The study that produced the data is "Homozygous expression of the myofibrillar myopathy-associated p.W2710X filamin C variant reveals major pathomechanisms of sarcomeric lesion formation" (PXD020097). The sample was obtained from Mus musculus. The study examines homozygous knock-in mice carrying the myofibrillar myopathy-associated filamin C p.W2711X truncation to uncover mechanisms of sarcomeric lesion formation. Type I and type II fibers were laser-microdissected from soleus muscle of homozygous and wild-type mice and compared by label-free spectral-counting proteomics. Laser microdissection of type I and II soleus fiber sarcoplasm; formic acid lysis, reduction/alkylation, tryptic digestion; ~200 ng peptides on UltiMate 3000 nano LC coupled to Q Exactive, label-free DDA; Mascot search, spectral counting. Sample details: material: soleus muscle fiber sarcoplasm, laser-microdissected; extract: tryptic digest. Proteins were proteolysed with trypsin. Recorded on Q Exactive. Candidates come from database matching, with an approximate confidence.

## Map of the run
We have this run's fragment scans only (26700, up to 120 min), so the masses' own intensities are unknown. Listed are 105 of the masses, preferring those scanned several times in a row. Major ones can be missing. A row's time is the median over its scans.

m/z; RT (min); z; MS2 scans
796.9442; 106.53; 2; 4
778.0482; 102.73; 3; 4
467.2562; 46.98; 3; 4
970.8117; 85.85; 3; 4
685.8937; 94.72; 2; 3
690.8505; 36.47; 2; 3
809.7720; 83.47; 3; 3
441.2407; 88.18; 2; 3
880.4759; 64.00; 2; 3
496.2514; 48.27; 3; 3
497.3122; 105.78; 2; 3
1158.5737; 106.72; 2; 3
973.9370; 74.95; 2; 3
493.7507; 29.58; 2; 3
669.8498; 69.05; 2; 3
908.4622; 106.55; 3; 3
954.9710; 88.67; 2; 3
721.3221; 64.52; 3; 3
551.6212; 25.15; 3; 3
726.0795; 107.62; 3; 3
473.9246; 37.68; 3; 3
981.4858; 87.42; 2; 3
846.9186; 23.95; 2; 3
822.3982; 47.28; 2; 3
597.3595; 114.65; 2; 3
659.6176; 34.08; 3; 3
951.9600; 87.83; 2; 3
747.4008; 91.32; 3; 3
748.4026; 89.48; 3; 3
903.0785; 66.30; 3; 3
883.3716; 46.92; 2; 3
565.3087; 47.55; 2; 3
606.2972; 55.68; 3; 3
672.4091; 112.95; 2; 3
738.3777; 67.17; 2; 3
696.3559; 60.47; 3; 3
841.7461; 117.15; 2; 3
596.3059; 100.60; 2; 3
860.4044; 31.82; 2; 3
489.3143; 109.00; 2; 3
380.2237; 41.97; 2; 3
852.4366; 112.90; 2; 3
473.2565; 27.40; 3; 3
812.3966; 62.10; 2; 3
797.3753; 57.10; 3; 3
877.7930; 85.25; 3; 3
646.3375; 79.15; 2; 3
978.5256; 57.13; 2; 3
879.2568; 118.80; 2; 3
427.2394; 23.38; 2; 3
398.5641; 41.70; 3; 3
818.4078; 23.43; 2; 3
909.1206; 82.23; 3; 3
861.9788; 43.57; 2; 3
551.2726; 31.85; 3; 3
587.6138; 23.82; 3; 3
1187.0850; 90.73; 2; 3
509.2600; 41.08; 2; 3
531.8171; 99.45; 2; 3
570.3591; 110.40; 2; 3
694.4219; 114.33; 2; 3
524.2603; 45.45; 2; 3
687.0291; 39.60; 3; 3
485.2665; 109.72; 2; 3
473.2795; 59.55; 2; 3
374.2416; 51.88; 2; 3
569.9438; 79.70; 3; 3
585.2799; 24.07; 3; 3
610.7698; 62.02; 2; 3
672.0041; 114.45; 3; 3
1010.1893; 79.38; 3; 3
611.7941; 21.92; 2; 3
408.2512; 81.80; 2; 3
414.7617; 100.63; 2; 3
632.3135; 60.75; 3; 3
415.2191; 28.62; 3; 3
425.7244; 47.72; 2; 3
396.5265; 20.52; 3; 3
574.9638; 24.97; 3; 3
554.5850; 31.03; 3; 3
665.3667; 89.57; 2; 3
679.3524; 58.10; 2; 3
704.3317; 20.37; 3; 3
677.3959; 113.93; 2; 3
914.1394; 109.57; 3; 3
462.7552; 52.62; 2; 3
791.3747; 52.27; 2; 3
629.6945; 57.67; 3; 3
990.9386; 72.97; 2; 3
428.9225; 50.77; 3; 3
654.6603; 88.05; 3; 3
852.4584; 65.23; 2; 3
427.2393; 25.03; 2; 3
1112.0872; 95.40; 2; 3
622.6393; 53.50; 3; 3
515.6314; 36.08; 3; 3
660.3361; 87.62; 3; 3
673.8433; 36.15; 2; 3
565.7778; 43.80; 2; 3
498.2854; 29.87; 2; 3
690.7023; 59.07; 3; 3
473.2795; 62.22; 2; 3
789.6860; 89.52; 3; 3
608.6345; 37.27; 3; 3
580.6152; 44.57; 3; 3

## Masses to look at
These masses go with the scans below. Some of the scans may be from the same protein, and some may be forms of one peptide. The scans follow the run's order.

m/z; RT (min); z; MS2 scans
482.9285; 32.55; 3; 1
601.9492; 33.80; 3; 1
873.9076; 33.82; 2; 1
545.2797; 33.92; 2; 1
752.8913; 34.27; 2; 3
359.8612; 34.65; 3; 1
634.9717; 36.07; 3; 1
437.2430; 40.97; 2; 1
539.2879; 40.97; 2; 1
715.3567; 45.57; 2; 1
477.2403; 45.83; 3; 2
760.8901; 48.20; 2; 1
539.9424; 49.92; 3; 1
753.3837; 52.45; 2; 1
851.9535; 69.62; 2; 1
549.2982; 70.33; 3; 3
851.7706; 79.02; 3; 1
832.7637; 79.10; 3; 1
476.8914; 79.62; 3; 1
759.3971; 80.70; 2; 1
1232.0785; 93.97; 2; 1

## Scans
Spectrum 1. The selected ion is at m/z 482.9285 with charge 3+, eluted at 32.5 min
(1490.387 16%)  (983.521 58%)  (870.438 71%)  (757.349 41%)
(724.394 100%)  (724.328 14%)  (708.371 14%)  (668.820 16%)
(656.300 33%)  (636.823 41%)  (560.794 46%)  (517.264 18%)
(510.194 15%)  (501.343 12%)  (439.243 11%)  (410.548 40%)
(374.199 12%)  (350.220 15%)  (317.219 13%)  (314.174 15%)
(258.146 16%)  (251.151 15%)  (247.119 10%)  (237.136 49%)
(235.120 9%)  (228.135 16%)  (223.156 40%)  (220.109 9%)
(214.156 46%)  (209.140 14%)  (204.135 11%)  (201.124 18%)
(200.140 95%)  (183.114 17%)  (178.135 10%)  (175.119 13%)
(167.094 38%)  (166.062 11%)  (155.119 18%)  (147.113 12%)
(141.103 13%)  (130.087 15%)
Assignment: NLVHIITH(cam)GEEK
Confidence: possible, 60%
Next best: NLVHIITHGE(cam)EK (unlikely, 10%)
The site of the modification is ambiguous.
From: Myosin regulatory light chain 2, ventricular/cardiac muscle isoform (Myl2, P51667), if the peptide is right
Annotated peaks, assuming the first: {"y1": 147.113, "y5": 656.300, "y6": 757.349, "y7": 870.438, "y8": 983.521, "y9²⁺": 560.794, "y9³⁺": 374.199, "b2": 228.135, "y1-NH3": 130.087, "y2-H2O": 258.146, "a2": 200.140, "int LVH": 350.220, "int H(cam)GEE": 510.194}

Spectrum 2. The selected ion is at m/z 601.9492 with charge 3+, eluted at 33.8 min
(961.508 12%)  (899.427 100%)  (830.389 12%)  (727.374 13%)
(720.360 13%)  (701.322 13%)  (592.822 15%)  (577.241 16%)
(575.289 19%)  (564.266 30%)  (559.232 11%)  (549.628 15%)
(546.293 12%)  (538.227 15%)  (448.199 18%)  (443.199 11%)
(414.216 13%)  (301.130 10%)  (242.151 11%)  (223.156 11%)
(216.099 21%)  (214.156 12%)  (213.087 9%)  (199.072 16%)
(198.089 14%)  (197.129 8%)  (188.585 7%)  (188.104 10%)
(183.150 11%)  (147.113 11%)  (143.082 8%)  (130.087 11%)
Assignment: NTEFYHIPTHSD(cam)ASK
Confidence: unlikely, 30%
Next best: NTEFYHIPTH(cam)SDASK (unlikely, 10%)
The site of the modification is ambiguous.
From: PDZ and LIM domain protein 5 (Pdlim5, Q8CI51), if the peptide is right
Annotated peaks, assuming the first: {"y1": 147.113, "y5": 564.266, "y6": 701.322, "y8": 899.427, "y10²⁺": 575.289, "b2": 216.099, "y1-NH3": 130.087, "b2-H2O": 198.089, "b2-NH3": 199.072, "a2": 188.104, "int YH": 301.130, "int YHI": 414.216, "int FYH": 448.199, "int EFYH": 577.241}

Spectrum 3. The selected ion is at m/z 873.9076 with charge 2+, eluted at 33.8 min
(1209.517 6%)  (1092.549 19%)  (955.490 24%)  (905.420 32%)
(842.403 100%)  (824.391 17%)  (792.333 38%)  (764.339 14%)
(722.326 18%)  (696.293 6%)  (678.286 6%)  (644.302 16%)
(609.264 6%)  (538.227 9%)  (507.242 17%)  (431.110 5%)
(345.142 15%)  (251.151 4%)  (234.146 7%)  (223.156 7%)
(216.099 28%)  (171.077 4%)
Assignment: NTEFYHIPTHSDASK
Confidence: confident, 99%
From: PDZ and LIM domain protein 5 (Pdlim5, Q8CI51)
Annotated peaks: {"y2": 234.146, "y5": 507.242, "y6": 644.302, "y8": 842.403, "y9": 955.490, "y10": 1092.549, "b2": 216.099, "b3": 345.142, "b6": 792.333, "b7": 905.420, "y8-H2O": 824.391, "a6": 764.339, "int HI-CO": 223.156, "int HI": 251.151, "int PTHSD": 538.227, "int PTHSDA": 609.264}

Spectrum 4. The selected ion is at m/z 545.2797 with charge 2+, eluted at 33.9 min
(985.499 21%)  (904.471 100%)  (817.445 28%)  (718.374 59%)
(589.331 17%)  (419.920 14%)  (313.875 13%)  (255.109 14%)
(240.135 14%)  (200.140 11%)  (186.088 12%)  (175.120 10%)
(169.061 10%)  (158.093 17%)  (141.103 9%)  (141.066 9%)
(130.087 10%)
Assignment: NASVEEVVSR
Confidence: confident, 99%
From: Proline rich basic protein 1 (Prob1, A0A087WR45)
Annotated peaks: {"y1": 175.120, "y5": 589.331, "y6": 718.374, "y7": 817.445, "y8": 904.471, "b2": 186.088, "b2-NH3": 169.061, "b3-H2O": 255.109, "a2": 158.093}

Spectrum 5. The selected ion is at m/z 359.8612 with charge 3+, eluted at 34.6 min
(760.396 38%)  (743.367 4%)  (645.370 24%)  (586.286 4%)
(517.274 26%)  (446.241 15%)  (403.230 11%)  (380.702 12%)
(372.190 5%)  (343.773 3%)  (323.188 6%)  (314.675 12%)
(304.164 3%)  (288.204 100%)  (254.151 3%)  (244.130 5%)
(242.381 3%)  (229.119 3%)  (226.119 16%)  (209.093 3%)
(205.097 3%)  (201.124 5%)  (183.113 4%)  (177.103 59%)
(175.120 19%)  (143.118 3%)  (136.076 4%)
Assignment: GFIDKNDLR
Confidence: confident, 99%
From: Myosin regulatory light chain 2, ventricular/cardiac muscle isoform (Myl2, P51667)
Annotated peaks: {"y1": 175.120, "y2": 288.204, "y3": 403.230, "y4": 517.274, "y5": 645.370, "y5²⁺": 323.188, "y6": 760.396, "y6²⁺": 380.702, "b2": 205.097, "y5-NH3²⁺": 314.675, "y6-NH3": 743.367, "y6-NH3²⁺": 372.190, "a2": 177.103, "int ID-CO": 201.124, "int ID": 229.119, "int DK": 244.130}

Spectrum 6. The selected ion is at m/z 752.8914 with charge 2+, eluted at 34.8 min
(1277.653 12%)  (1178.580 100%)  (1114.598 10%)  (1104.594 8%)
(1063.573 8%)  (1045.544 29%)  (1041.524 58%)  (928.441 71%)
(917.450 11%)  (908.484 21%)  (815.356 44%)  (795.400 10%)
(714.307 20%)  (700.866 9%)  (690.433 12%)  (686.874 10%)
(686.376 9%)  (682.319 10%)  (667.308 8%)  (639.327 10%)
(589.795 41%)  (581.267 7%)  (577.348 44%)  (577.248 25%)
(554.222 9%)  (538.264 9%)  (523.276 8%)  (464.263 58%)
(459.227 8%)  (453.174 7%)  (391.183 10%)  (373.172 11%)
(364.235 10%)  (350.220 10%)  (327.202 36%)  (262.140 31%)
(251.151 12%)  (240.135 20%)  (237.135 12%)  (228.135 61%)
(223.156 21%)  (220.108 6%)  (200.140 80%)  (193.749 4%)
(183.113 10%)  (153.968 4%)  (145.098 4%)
Assignment: NLVHIITHGEEKD
Confidence: confident, 99%
From: Myosin regulatory light chain 2, ventricular/cardiac muscle isoform (Myl2, P51667)
Annotated peaks: {"y2": 262.140, "y3": 391.183, "y5": 577.248, "y6": 714.307, "y7": 815.356, "y8": 928.441, "y9": 1041.524, "y10": 1178.580, "y10²⁺": 589.795, "y11": 1277.653, "y11²⁺": 639.327, "b2": 228.135, "b3": 327.202, "b4": 464.263, "b5": 577.348, "b6": 690.433, "b10": 1114.598, "b12²⁺": 686.376, "y3-H2O": 373.172, "a2": 200.140, "int HI-CO": 223.156, "int VH": 237.135, "int HI": 251.151, "int LVH": 350.220, "int HII": 364.235, "int HGEE": 453.174, "b12²⁺ iso1": 686.874}

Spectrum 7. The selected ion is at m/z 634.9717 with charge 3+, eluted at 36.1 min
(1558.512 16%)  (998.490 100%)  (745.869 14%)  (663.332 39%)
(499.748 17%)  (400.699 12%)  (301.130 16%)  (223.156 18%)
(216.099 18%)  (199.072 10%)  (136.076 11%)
Assignment: NTEFYHIPTHSDASK(fo)K
Confidence: unlikely, 35%
From: PDZ and LIM domain protein 5 (Pdlim5, Q8CI51), if the peptide is right
Annotated peaks: {"y6": 663.332, "y7²⁺": 400.699, "y9": 998.490, "y9²⁺": 499.748, "b2": 216.099, "b2-NH3": 199.072, "int YH": 301.130, "Y immonium": 136.076}

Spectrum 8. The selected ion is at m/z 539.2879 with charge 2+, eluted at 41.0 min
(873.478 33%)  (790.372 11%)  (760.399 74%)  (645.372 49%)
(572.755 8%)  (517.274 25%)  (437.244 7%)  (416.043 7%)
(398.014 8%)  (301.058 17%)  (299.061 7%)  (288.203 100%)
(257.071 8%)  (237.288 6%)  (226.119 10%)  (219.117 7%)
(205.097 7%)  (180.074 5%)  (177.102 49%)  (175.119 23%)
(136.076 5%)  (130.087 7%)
Same neutral mass as scan 5, at another charge, but 6 min later. The peaks in common include that scan's b2, y1, y2, y4, y5 and y6.
Assignment: GFIDKNDLR
Confidence: confident, 99%
From: Myosin regulatory light chain 2, ventricular/cardiac muscle isoform (Myl2, P51667)
Annotated peaks: {"y1": 175.119, "y2": 288.203, "y4": 517.274, "y5": 645.372, "y6": 760.399, "y7": 873.478, "y7²⁺": 437.244, "b2": 205.097, "b7": 790.372, "a2": 177.102}

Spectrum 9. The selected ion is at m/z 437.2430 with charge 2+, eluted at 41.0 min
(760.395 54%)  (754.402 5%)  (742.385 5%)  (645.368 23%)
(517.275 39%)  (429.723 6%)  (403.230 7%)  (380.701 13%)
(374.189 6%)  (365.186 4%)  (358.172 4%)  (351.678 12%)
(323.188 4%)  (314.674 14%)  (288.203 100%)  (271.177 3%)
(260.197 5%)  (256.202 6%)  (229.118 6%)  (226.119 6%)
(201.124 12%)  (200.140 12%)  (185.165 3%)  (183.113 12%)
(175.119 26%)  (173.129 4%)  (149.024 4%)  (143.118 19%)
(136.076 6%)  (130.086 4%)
Compared with scan 8, the neutral mass is about 204.09 Da lighter. Recurring here: that scan's y1, y2, y4, y5 and y6.
Assignment: IDKNDLR
Confidence: confident, 99%
From: Myosin regulatory light chain 2, ventricular/cardiac muscle isoform (Myl2, P51667)
Annotated peaks: {"y1": 175.119, "y2": 288.203, "y3": 403.230, "y4": 517.275, "y5": 645.368, "y5²⁺": 323.188, "y6": 760.395, "y6²⁺": 380.701, "b2": 229.118, "y2-NH3": 271.177, "y5-NH3²⁺": 314.674, "y6-H2O": 742.385, "a2": 201.124, "int DKN": 358.172}

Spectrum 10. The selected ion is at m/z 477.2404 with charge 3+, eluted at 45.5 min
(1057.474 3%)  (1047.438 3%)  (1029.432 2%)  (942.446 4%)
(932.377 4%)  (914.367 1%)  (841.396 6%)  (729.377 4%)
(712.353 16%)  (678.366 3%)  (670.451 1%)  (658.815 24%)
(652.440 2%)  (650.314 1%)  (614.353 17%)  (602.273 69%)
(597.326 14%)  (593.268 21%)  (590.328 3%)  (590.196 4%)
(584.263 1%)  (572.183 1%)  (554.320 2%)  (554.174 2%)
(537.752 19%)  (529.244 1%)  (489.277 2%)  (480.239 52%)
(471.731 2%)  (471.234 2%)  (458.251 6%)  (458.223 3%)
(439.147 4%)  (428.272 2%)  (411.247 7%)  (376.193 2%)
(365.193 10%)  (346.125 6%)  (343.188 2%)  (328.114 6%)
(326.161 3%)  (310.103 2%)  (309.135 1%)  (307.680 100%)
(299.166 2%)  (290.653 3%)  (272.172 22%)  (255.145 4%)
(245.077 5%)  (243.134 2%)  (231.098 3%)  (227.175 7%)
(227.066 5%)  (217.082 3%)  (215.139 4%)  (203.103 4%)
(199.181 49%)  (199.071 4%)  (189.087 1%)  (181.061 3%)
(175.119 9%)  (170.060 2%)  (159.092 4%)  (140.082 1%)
Assignment: LIEDTEDWRPR
Confidence: confident, 99%
From: PDZ and LIM domain protein 5 (Pdlim5, Q8CI51)
Annotated peaks: {"y1": 175.119, "y2": 272.172, "y3": 428.272, "y4": 614.353, "y4²⁺": 307.680, "y5": 729.377, "y5²⁺": 365.193, "y7²⁺": 480.239, "y8²⁺": 537.752, "y9²⁺": 602.273, "y10²⁺": 658.815, "b2": 227.175, "y2-NH3": 255.145, "y3-NH3": 411.247, "y4-NH3": 597.326, "y4-NH3²⁺": 299.166, "y5-NH3": 712.353, "y6-NH3": 841.396, "y7-NH3": 942.446, "y8-NH3": 1057.474, "y8-NH3²⁺": 529.244, "y9-H2O²⁺": 593.268, "a2": 199.181, "prec-H2O³⁺": 471.234, "int DT-CO": 189.087, "int DT-H2O": 199.071, "int TE-CO": 203.103, "int IE-CO": 215.139, "int DT": 217.082, "int ED-H2O": 227.066, "int TE": 231.098, "int IE": 243.134, "int ED": 245.077, "int EDT-H2O": 328.114, "int WR": 343.188, "int EDT": 346.125, "W immonium": 159.092}

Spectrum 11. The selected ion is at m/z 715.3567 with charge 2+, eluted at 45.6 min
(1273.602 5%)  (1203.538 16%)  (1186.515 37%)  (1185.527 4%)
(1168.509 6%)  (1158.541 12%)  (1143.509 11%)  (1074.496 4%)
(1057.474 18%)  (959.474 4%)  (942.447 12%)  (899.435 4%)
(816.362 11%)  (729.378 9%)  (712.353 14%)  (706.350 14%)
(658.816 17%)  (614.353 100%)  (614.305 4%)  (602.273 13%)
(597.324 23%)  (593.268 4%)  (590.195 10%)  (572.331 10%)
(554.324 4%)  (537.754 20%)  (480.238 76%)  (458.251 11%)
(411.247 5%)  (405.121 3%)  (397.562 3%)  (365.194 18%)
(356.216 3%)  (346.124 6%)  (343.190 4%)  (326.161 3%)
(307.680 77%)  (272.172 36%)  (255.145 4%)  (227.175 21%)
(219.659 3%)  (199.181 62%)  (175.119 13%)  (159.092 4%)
The same neutral mass as scan 10, at another charge and at about the same time. Shared peaks include that scan's y2, y4, y5, y5²⁺, y7²⁺, y8²⁺, y9²⁺ and y10²⁺.
Assignment: LIEDTEDWRPR
Confidence: confident, 99%
From: PDZ and LIM domain protein 5 (Pdlim5, Q8CI51)
Annotated peaks: {"y1": 175.119, "y2": 272.172, "y4": 614.353, "y5": 729.378, "y5²⁺": 365.194, "y7": 959.474, "y7²⁺": 480.238, "y8": 1074.496, "y8²⁺": 537.754, "y9": 1203.538, "y9²⁺": 602.273, "y10²⁺": 658.816, "b2": 227.175, "b3": 356.216, "b7": 816.362, "b9": 1158.541, "y2-NH3": 255.145, "y3-NH3": 411.247, "y4-NH3": 597.324, "y5-NH3": 712.353, "y7-NH3": 942.447, "y8-NH3": 1057.474, "y9-H2O": 1185.527, "y9-NH3": 1186.515, "y9-H2O²⁺": 593.268, "a2": 199.181, "prec-H2O²⁺": 706.350, "int WR": 343.190, "int EDT": 346.124, "W immonium": 159.092}

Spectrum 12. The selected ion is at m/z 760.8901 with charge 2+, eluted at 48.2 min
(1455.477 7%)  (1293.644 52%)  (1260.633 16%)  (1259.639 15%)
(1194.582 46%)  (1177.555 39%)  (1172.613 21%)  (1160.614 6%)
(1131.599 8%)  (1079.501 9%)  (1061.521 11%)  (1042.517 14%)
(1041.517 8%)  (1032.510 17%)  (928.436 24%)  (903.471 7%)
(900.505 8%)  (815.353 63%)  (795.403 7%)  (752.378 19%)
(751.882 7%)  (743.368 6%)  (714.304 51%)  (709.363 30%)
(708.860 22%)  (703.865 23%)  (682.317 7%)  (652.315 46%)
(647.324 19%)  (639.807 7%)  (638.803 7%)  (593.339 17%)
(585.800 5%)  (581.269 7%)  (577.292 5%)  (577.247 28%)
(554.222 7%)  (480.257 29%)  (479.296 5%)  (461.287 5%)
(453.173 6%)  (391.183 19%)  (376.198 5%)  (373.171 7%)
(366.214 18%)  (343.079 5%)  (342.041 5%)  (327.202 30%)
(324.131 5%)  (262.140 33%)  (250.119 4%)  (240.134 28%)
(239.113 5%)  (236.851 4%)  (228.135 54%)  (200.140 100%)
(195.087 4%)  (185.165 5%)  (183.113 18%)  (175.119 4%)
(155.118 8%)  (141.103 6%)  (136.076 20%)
Against scan 6, this peptide measures about 16.00 Da heavier. The peaks in common include that scan's b3, y2, y3, y5, y6, y7, y8 and y9. Shifted by that mass, divided by the ion's charge: that scan's b4 to 480.257, b5 to 593.339, y10 to 1194.582, y11 to 1293.644, y11²⁺ to 647.324.
Assignment: NLVH(ox)IITHGEEKD
Confidence: probable, 90%
From: Myosin regulatory light chain 2, ventricular/cardiac muscle isoform (Myl2, P51667)
Annotated peaks: {"y2": 262.140, "y3": 391.183, "y5": 577.247, "y6": 714.304, "y7": 815.353, "y8": 928.436, "y9": 1041.517, "y10": 1194.582, "y11": 1293.644, "y11²⁺": 647.324, "y12²⁺": 703.865, "b2": 228.135, "b3": 327.202, "b4": 480.257, "b5": 593.339, "b11": 1259.639, "y3-H2O": 373.171, "y10-NH3": 1177.555, "a2": 200.140, "prec-H2O²⁺": 751.882, "prec-NH3²⁺": 752.378, "int HG": 195.087, "int TH": 239.113, "int HGE": 324.131, "int LVH(ox)": 366.214, "int HGEE": 453.173, "int LVH(ox)I": 479.296, "b11 iso1": 1260.633}

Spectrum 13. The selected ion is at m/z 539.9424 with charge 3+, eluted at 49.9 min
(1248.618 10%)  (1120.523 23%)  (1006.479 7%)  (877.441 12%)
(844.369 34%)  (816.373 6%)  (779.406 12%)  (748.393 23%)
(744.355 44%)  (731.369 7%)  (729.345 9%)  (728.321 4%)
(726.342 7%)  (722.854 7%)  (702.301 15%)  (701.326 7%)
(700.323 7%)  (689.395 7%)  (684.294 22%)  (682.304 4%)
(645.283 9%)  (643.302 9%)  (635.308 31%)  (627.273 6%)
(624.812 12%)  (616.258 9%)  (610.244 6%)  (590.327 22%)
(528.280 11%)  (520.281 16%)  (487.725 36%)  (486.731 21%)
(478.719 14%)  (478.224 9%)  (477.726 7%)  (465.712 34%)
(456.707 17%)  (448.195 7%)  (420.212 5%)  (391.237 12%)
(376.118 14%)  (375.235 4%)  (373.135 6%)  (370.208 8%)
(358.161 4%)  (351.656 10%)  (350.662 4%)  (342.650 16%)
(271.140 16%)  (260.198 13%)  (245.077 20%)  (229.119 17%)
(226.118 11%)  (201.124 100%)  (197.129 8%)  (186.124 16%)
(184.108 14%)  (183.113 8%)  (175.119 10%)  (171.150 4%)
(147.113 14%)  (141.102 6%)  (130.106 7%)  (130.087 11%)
Assignment: (cam)-VNVKNEEIDEMIK
Confidence: likely, 75%
From: Myosin regulatory light chain 2, ventricular/cardiac muscle isoform (Myl2, P51667), if the peptide is right
Annotated peaks: {"y1": 147.113, "y2": 260.198, "y3": 391.237, "y4": 520.281, "y5": 635.308, "y6": 748.393, "y7": 877.441, "y8": 1006.479, "y9": 1120.523, "y10": 1248.618, "y10²⁺": 624.812, "y12²⁺": 731.369, "b2": 271.140, "b3": 370.208, "y1-NH3": 130.087, "y12-NH3²⁺": 722.854, "int EID": 358.161, "int NEE": 373.135, "int DEM": 376.118}

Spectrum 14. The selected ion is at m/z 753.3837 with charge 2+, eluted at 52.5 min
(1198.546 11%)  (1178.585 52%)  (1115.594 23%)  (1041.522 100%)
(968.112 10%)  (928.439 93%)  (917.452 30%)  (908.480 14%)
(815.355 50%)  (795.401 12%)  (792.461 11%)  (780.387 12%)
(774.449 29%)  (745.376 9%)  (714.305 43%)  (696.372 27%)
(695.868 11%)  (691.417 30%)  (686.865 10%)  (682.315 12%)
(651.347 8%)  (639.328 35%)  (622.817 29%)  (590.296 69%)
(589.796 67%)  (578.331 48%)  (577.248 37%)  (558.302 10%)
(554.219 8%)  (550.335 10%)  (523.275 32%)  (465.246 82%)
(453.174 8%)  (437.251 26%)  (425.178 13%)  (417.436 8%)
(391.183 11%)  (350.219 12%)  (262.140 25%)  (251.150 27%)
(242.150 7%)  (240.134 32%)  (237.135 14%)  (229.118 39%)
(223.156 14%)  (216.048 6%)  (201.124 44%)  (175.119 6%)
Relative to scan 6, this peptide measures about 0.98 Da heavier. Shared peaks include that scan's y5, y6, y7, y8, y9, y10, y10²⁺ and y11²⁺. Moved by the same mass: that scan's b2 to 229.118, b4 to 465.246, b5 to 578.331, b6 to 691.417, b10 to 1115.594.
Assignment: N(deam)LVHIITHGEEKD
Confidence: confident, 98%
From: Myosin regulatory light chain 2, ventricular/cardiac muscle isoform (Myl2, P51667)
Annotated peaks: {"y2": 262.140, "y3": 391.183, "y5": 577.248, "y6": 714.305, "y7": 815.355, "y8": 928.439, "y9": 1041.522, "y10": 1178.585, "y10²⁺": 589.796, "y11²⁺": 639.328, "y12²⁺": 695.868, "b2": 229.118, "b4": 465.246, "b5": 578.331, "b6": 691.417, "b7": 792.461, "b10": 1115.594, "b10²⁺": 558.302, "b11²⁺": 622.817, "b12²⁺": 686.865, "b7-H2O": 774.449, "a2": 201.124, "a4": 437.251, "a5": 550.335, "int HI-CO": 223.156, "int VH": 237.135, "int HI": 251.150, "int LVH": 350.219, "int THGE": 425.178, "int HGEE": 453.174, "y10²⁺ iso1": 590.296}

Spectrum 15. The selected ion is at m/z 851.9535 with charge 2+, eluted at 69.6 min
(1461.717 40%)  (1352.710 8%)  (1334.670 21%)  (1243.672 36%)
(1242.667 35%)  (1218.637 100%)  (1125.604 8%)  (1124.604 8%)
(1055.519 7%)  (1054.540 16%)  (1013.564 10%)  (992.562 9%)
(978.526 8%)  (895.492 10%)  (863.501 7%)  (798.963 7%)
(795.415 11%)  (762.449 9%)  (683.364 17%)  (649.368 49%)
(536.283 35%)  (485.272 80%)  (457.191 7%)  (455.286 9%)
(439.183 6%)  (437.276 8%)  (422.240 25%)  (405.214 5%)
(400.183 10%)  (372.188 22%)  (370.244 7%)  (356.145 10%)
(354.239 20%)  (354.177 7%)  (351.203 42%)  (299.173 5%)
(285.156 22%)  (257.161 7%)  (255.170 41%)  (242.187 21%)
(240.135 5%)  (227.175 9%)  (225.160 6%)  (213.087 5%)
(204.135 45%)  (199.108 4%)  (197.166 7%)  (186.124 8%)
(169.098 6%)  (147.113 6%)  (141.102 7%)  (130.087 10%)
Assignment: not identified

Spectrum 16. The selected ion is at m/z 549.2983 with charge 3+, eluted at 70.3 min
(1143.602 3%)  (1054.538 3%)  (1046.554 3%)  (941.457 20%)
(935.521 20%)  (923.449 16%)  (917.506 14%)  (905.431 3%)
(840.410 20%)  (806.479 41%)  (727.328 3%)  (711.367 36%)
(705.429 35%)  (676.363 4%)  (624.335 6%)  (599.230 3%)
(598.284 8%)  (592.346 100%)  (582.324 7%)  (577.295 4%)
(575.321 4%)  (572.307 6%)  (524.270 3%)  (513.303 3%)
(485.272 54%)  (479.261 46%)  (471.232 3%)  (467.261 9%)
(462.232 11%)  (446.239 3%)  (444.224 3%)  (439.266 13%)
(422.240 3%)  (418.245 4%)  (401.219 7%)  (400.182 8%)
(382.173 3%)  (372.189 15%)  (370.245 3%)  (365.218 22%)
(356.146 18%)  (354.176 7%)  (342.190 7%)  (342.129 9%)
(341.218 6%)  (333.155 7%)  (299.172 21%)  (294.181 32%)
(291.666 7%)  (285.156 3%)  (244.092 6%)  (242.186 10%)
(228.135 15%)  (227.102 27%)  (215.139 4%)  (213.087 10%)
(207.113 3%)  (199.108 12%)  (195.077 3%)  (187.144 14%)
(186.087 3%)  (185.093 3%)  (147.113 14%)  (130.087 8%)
Assignment: LKGADPEETILNAFK
Confidence: confident, 99%
From: Myosin regulatory light chain 2, ventricular/cardiac muscle isoform (Myl2, P51667)
Annotated peaks: {"y1": 147.113, "y2": 294.181, "y3": 365.218, "y4": 479.261, "y5": 592.346, "y6": 705.429, "y7": 806.479, "y8": 935.521, "b2": 242.186, "b4": 370.245, "b5": 485.272, "b6": 582.324, "b6²⁺": 291.666, "b7": 711.367, "b8": 840.410, "b9": 941.457, "b9²⁺": 471.232, "b10": 1054.538, "y1-NH3": 130.087, "y4-NH3": 462.232, "y5-NH3": 575.321, "y8-H2O": 917.506, "y9-H2O": 1046.554, "y9-NH3²⁺": 524.270, "y10-H2O": 1143.602, "y10-H2O²⁺": 572.307, "b5-H2O": 467.261, "b9-H2O": 923.449, "int DP-CO": 185.093, "int NA": 186.087, "int TI-CO": 187.144, "int PE-CO": 199.108, "int DP": 213.087, "int TI": 215.139, "int PE": 227.102, "int LN": 228.135, "int GAD": 244.092, "int LNA": 299.172, "int NAF": 333.155, "int ILN": 341.218, "int DPE": 342.129, "int PEE": 356.146, "int KGAD": 372.189, "int LNAF": 446.239}

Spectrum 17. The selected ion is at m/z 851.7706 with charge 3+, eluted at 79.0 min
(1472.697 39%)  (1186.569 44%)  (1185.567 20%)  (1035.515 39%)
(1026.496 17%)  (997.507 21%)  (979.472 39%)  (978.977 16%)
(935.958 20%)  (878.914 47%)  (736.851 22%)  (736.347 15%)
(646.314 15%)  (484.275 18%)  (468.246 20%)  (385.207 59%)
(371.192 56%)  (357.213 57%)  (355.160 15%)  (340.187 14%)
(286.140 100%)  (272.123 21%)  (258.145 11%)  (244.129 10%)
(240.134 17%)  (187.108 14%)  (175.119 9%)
Assignment: IGDVVLSIDGISAQGMTHLE(cam)AQNK
Confidence: unlikely, 30%
Next best: IGDVVLSIDGISAQGMTH(cam)LEAQNK (unlikely, 5%)
The site of the modification is ambiguous.
From: PDZ and LIM domain protein 5 (Pdlim5, Q8CI51), if the peptide is right
Annotated peaks, assuming the first: {"y5": 646.314, "y8": 997.507, "y10": 1185.567, "y13²⁺": 736.347, "y16²⁺": 878.914, "y18²⁺": 978.977, "y19²⁺": 1035.515, "b3": 286.140, "b4": 385.207, "b5": 484.275, "y2-NH3": 244.129, "y6-H2O²⁺": 371.192, "a3": 258.145, "a4": 357.213, "int GDV": 272.123, "y13²⁺ iso1": 736.851}

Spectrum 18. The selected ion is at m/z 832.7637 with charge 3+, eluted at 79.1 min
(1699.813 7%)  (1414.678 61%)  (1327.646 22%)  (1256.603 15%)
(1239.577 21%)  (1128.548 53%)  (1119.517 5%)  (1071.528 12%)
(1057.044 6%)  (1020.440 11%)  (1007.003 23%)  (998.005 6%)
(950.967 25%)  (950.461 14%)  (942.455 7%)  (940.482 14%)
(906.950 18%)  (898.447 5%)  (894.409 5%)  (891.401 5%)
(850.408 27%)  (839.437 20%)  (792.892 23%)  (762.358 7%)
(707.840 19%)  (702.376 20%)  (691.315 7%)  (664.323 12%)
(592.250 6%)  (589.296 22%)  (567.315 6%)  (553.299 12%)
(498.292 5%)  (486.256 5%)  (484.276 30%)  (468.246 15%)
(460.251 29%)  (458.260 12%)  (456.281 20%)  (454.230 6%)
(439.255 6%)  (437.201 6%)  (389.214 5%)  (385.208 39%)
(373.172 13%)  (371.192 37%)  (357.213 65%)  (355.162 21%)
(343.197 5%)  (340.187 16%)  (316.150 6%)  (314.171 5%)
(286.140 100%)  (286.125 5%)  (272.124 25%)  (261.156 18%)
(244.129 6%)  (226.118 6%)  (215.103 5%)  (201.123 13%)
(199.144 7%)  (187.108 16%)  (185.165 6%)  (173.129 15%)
Assignment: IGDVVLSIDGISAQGMTHLEAQNK
Confidence: confident, 99%
From: PDZ and LIM domain protein 5 (Pdlim5, Q8CI51)
Annotated peaks: {"y2": 261.156, "y3": 389.214, "y4": 460.251, "y5": 589.296, "y6": 702.376, "y7": 839.437, "y8": 940.482, "y9": 1071.528, "y10": 1128.548, "y11": 1256.603, "y12": 1327.646, "y12²⁺": 664.323, "y13": 1414.678, "y13²⁺": 707.840, "y15²⁺": 792.892, "y16": 1699.813, "y16²⁺": 850.408, "y17²⁺": 906.950, "y18²⁺": 950.461, "y19²⁺": 1007.003, "b3": 286.140, "b4": 385.208, "b5": 484.276, "y2-NH3": 244.129, "y11-NH3": 1239.577, "y19-H2O²⁺": 998.005, "a4": 357.213, "a5": 456.281, "int LS-CO": 173.129, "int DV-CO": 187.108, "int VV": 199.144, "int LS": 201.123, "int DV": 215.103, "int GDV": 272.124, "int DVV": 314.171, "int SID": 316.150, "int GDVV": 371.192, "int SIDG": 373.172, "y18²⁺ iso1": 950.967}

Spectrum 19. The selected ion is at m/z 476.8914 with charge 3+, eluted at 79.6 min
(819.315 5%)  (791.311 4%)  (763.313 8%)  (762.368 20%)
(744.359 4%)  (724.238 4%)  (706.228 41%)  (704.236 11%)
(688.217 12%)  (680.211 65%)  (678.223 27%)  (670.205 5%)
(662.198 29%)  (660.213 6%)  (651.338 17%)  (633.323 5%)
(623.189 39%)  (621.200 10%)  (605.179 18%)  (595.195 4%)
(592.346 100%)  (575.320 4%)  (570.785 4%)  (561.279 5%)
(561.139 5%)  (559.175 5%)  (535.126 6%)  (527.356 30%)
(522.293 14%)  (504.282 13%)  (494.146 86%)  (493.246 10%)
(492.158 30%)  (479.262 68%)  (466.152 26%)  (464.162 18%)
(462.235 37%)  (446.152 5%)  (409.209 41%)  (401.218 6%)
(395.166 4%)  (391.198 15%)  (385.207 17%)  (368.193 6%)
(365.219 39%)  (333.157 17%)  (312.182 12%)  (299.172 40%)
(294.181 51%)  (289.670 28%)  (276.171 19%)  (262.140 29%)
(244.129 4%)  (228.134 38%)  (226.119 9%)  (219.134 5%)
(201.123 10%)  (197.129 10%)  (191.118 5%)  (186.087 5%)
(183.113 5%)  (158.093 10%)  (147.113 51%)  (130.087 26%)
Compared with scan 16, the neutral mass is about 217.22 Da lighter. Recurring here: scan 16's y1, y2, y3, y4 and y5. Shifted by that mass: scan 16's b7 to 494.146 (b5 here), b8 to 623.189 (b6 here), b9 to 724.238 (b7 here).
Assignment: GADPEETILNAFK with an aluminium ion in place of three protons (+23.958 Da) (unlocalised)
Confidence: probable, 90%
From: Myosin regulatory light chain 2, ventricular/cardiac muscle isoform (Myl2, P51667)
Annotated peaks: {"y1": 147.113, "y2": 294.181, "y3": 365.219, "y3²⁺": 183.113, "y4": 479.262, "y5": 592.346, "b5": 494.146, "b6": 623.189, "b7": 724.238, "y1-NH3": 130.087, "y2-H2O": 276.171, "y4-NH3": 462.235, "y5-NH3": 575.320, "b6-H2O": 605.179, "b7-H2O": 706.228, "b8-H2O": 819.315, "a5": 466.152, "a6": 595.195, "int NA-CO": 158.093, "int NA": 186.087, "int LN": 228.134, "int LNA": 299.172, "int NAF": 333.157}

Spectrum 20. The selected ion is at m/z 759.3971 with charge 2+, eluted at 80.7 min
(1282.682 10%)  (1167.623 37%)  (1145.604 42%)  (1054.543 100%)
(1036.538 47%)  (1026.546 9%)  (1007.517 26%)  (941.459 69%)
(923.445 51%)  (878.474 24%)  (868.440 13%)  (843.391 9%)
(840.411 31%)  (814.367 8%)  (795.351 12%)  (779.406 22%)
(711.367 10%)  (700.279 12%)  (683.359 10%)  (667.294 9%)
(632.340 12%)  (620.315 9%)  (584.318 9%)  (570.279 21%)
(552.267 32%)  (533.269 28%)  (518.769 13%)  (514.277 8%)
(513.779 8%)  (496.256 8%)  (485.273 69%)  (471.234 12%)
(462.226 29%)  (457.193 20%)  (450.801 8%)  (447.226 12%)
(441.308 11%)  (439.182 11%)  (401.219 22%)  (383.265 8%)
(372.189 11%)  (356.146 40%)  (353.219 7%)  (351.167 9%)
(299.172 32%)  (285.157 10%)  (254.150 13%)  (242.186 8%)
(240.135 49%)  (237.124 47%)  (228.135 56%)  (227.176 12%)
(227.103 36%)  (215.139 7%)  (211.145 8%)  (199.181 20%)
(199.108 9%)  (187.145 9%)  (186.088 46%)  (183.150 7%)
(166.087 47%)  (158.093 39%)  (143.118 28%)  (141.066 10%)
Against scan 16, this peptide measures about 128.09 Da lighter. Recurring here: that scan's b2, b5, b7, b8, b9, b9²⁺ and b10. Moved by the same mass: that scan's y2 to 166.087 (y1 here), y3 to 237.124 (y2 here), y4 to 351.167 (y3 here).
Assignment: LKGADPEETILNAF
Confidence: confident, 99%
From: Myosin regulatory light chain 2, ventricular/cardiac muscle isoform (Myl2, P51667)
Annotated peaks: {"y1": 166.087, "y2": 237.124, "y3": 351.167, "b2": 242.186, "b5": 485.273, "b7": 711.367, "b8": 840.411, "b9": 941.459, "b9²⁺": 471.234, "b10": 1054.543, "b11": 1167.623, "b11²⁺": 584.318, "y4-NH3": 447.226, "b4-NH3": 353.219, "b9-H2O": 923.445, "b9-H2O²⁺": 462.226, "b10-H2O": 1036.538, "b10-H2O²⁺": 518.769, "a10": 1026.546, "int NA-CO": 158.093, "int NA": 186.088, "int TI-CO": 187.145, "int PE-CO": 199.108, "int IL-CO": 199.181, "int TI": 215.139, "int PE": 227.103, "int IL": 227.176, "int LN": 228.135, "int LNA": 299.172, "int PEE": 356.146, "int KGAD": 372.189, "int PEET": 457.193, "int PEETI": 570.279, "int PEETIL": 683.359}

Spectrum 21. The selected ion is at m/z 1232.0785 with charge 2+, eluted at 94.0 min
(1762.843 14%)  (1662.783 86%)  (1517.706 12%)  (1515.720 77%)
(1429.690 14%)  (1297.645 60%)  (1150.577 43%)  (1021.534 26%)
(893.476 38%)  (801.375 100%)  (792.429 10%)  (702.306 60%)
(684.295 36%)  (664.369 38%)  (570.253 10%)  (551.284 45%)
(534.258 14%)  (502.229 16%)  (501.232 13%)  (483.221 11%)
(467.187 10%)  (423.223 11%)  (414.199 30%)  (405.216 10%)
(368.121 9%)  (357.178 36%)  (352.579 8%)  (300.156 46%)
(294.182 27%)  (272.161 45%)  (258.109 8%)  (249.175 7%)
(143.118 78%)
Assignment: (cam)-IEGGSSNVFSMFEQTQIQEFK
Confidence: likely, 75%
From: Myosin regulatory light chain 2, ventricular/cardiac muscle isoform (Myl2, P51667), if the peptide is right
Annotated peaks: {"y2": 294.182, "y3": 423.223, "y4": 551.284, "y5": 664.369, "y6": 792.429, "y7": 893.476, "y8": 1021.534, "y9": 1150.577, "y10": 1297.645, "y12": 1515.720, "y13": 1662.783, "b2": 300.156, "b3": 357.178, "b4": 414.199, "b5": 501.232, "b7": 702.306, "b8": 801.375, "y3-H2O": 405.216, "y4-NH3": 534.258, "b5-H2O": 483.221, "b6-H2O": 570.253, "b7-H2O": 684.295, "a1": 143.118, "a2": 272.161, "int EQ": 258.109}

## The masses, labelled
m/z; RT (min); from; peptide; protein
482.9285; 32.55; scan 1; NLVHIITH(cam)GEEK (uncertain); Myl2, if the peptide is right
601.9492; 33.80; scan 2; NTEFYHIPTHSD(cam)ASK (only a guess); Pdlim5, if the peptide is right
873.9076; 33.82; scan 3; NTEFYHIPTHSDASK; Pdlim5
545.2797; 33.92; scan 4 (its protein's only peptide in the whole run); NASVEEVVSR; Prob1 (rests on one peptide)
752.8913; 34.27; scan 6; NLVHIITHGEEKD; Myl2
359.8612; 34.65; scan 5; GFIDKNDLR; Myl2
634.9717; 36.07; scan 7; NTEFYHIPTHSDASK(fo)K (only a guess); Pdlim5, if the peptide is right
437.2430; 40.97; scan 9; IDKNDLR; Myl2
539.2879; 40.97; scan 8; GFIDKNDLR; Myl2
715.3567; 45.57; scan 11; LIEDTEDWRPR; Pdlim5
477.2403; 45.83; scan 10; LIEDTEDWRPR; Pdlim5
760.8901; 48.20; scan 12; NLVH(ox)IITHGEEKD; Myl2
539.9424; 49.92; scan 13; (cam)-VNVKNEEIDEMIK (uncertain); Myl2, if the peptide is right
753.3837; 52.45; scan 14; N(deam)LVHIITHGEEKD; Myl2
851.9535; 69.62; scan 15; unknown; -
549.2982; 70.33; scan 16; LKGADPEETILNAFK; Myl2
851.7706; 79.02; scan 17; IGDVVLSIDGISAQGMTHLE(cam)AQNK (only a guess); Pdlim5, if the peptide is right
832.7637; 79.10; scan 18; IGDVVLSIDGISAQGMTHLEAQNK; Pdlim5
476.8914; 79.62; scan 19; GADPEETILNAFK plus an aluminium ion in place of three protons (+23.958 Da), site not determined; Myl2
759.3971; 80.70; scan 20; LKGADPEETILNAF; Myl2
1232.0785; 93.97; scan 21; (cam)-IEGGSSNVFSMFEQTQIQEFK (uncertain); Myl2, if the peptide is right

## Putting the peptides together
- Scans 3, 10, 11 and 18: 3 peptides of PDZ and LIM domain protein 5 (Pdlim5, Q8CI51). These scans cover residues 46-69, 247-261 and 264-274 of its 591 residues. Scans 2, 7 and 17 may belong here too.
- Scans 5, 6, 8, 9, 12, 14, 16, 19 and 20: 6 peptides of Myosin regulatory light chain 2, ventricular/cardiac muscle isoform (Myl2, P51667). These scans cover residues 42-50, 90-104 and 154-166 of its 166 residues. Scans 1, 13 and 21 may belong here too.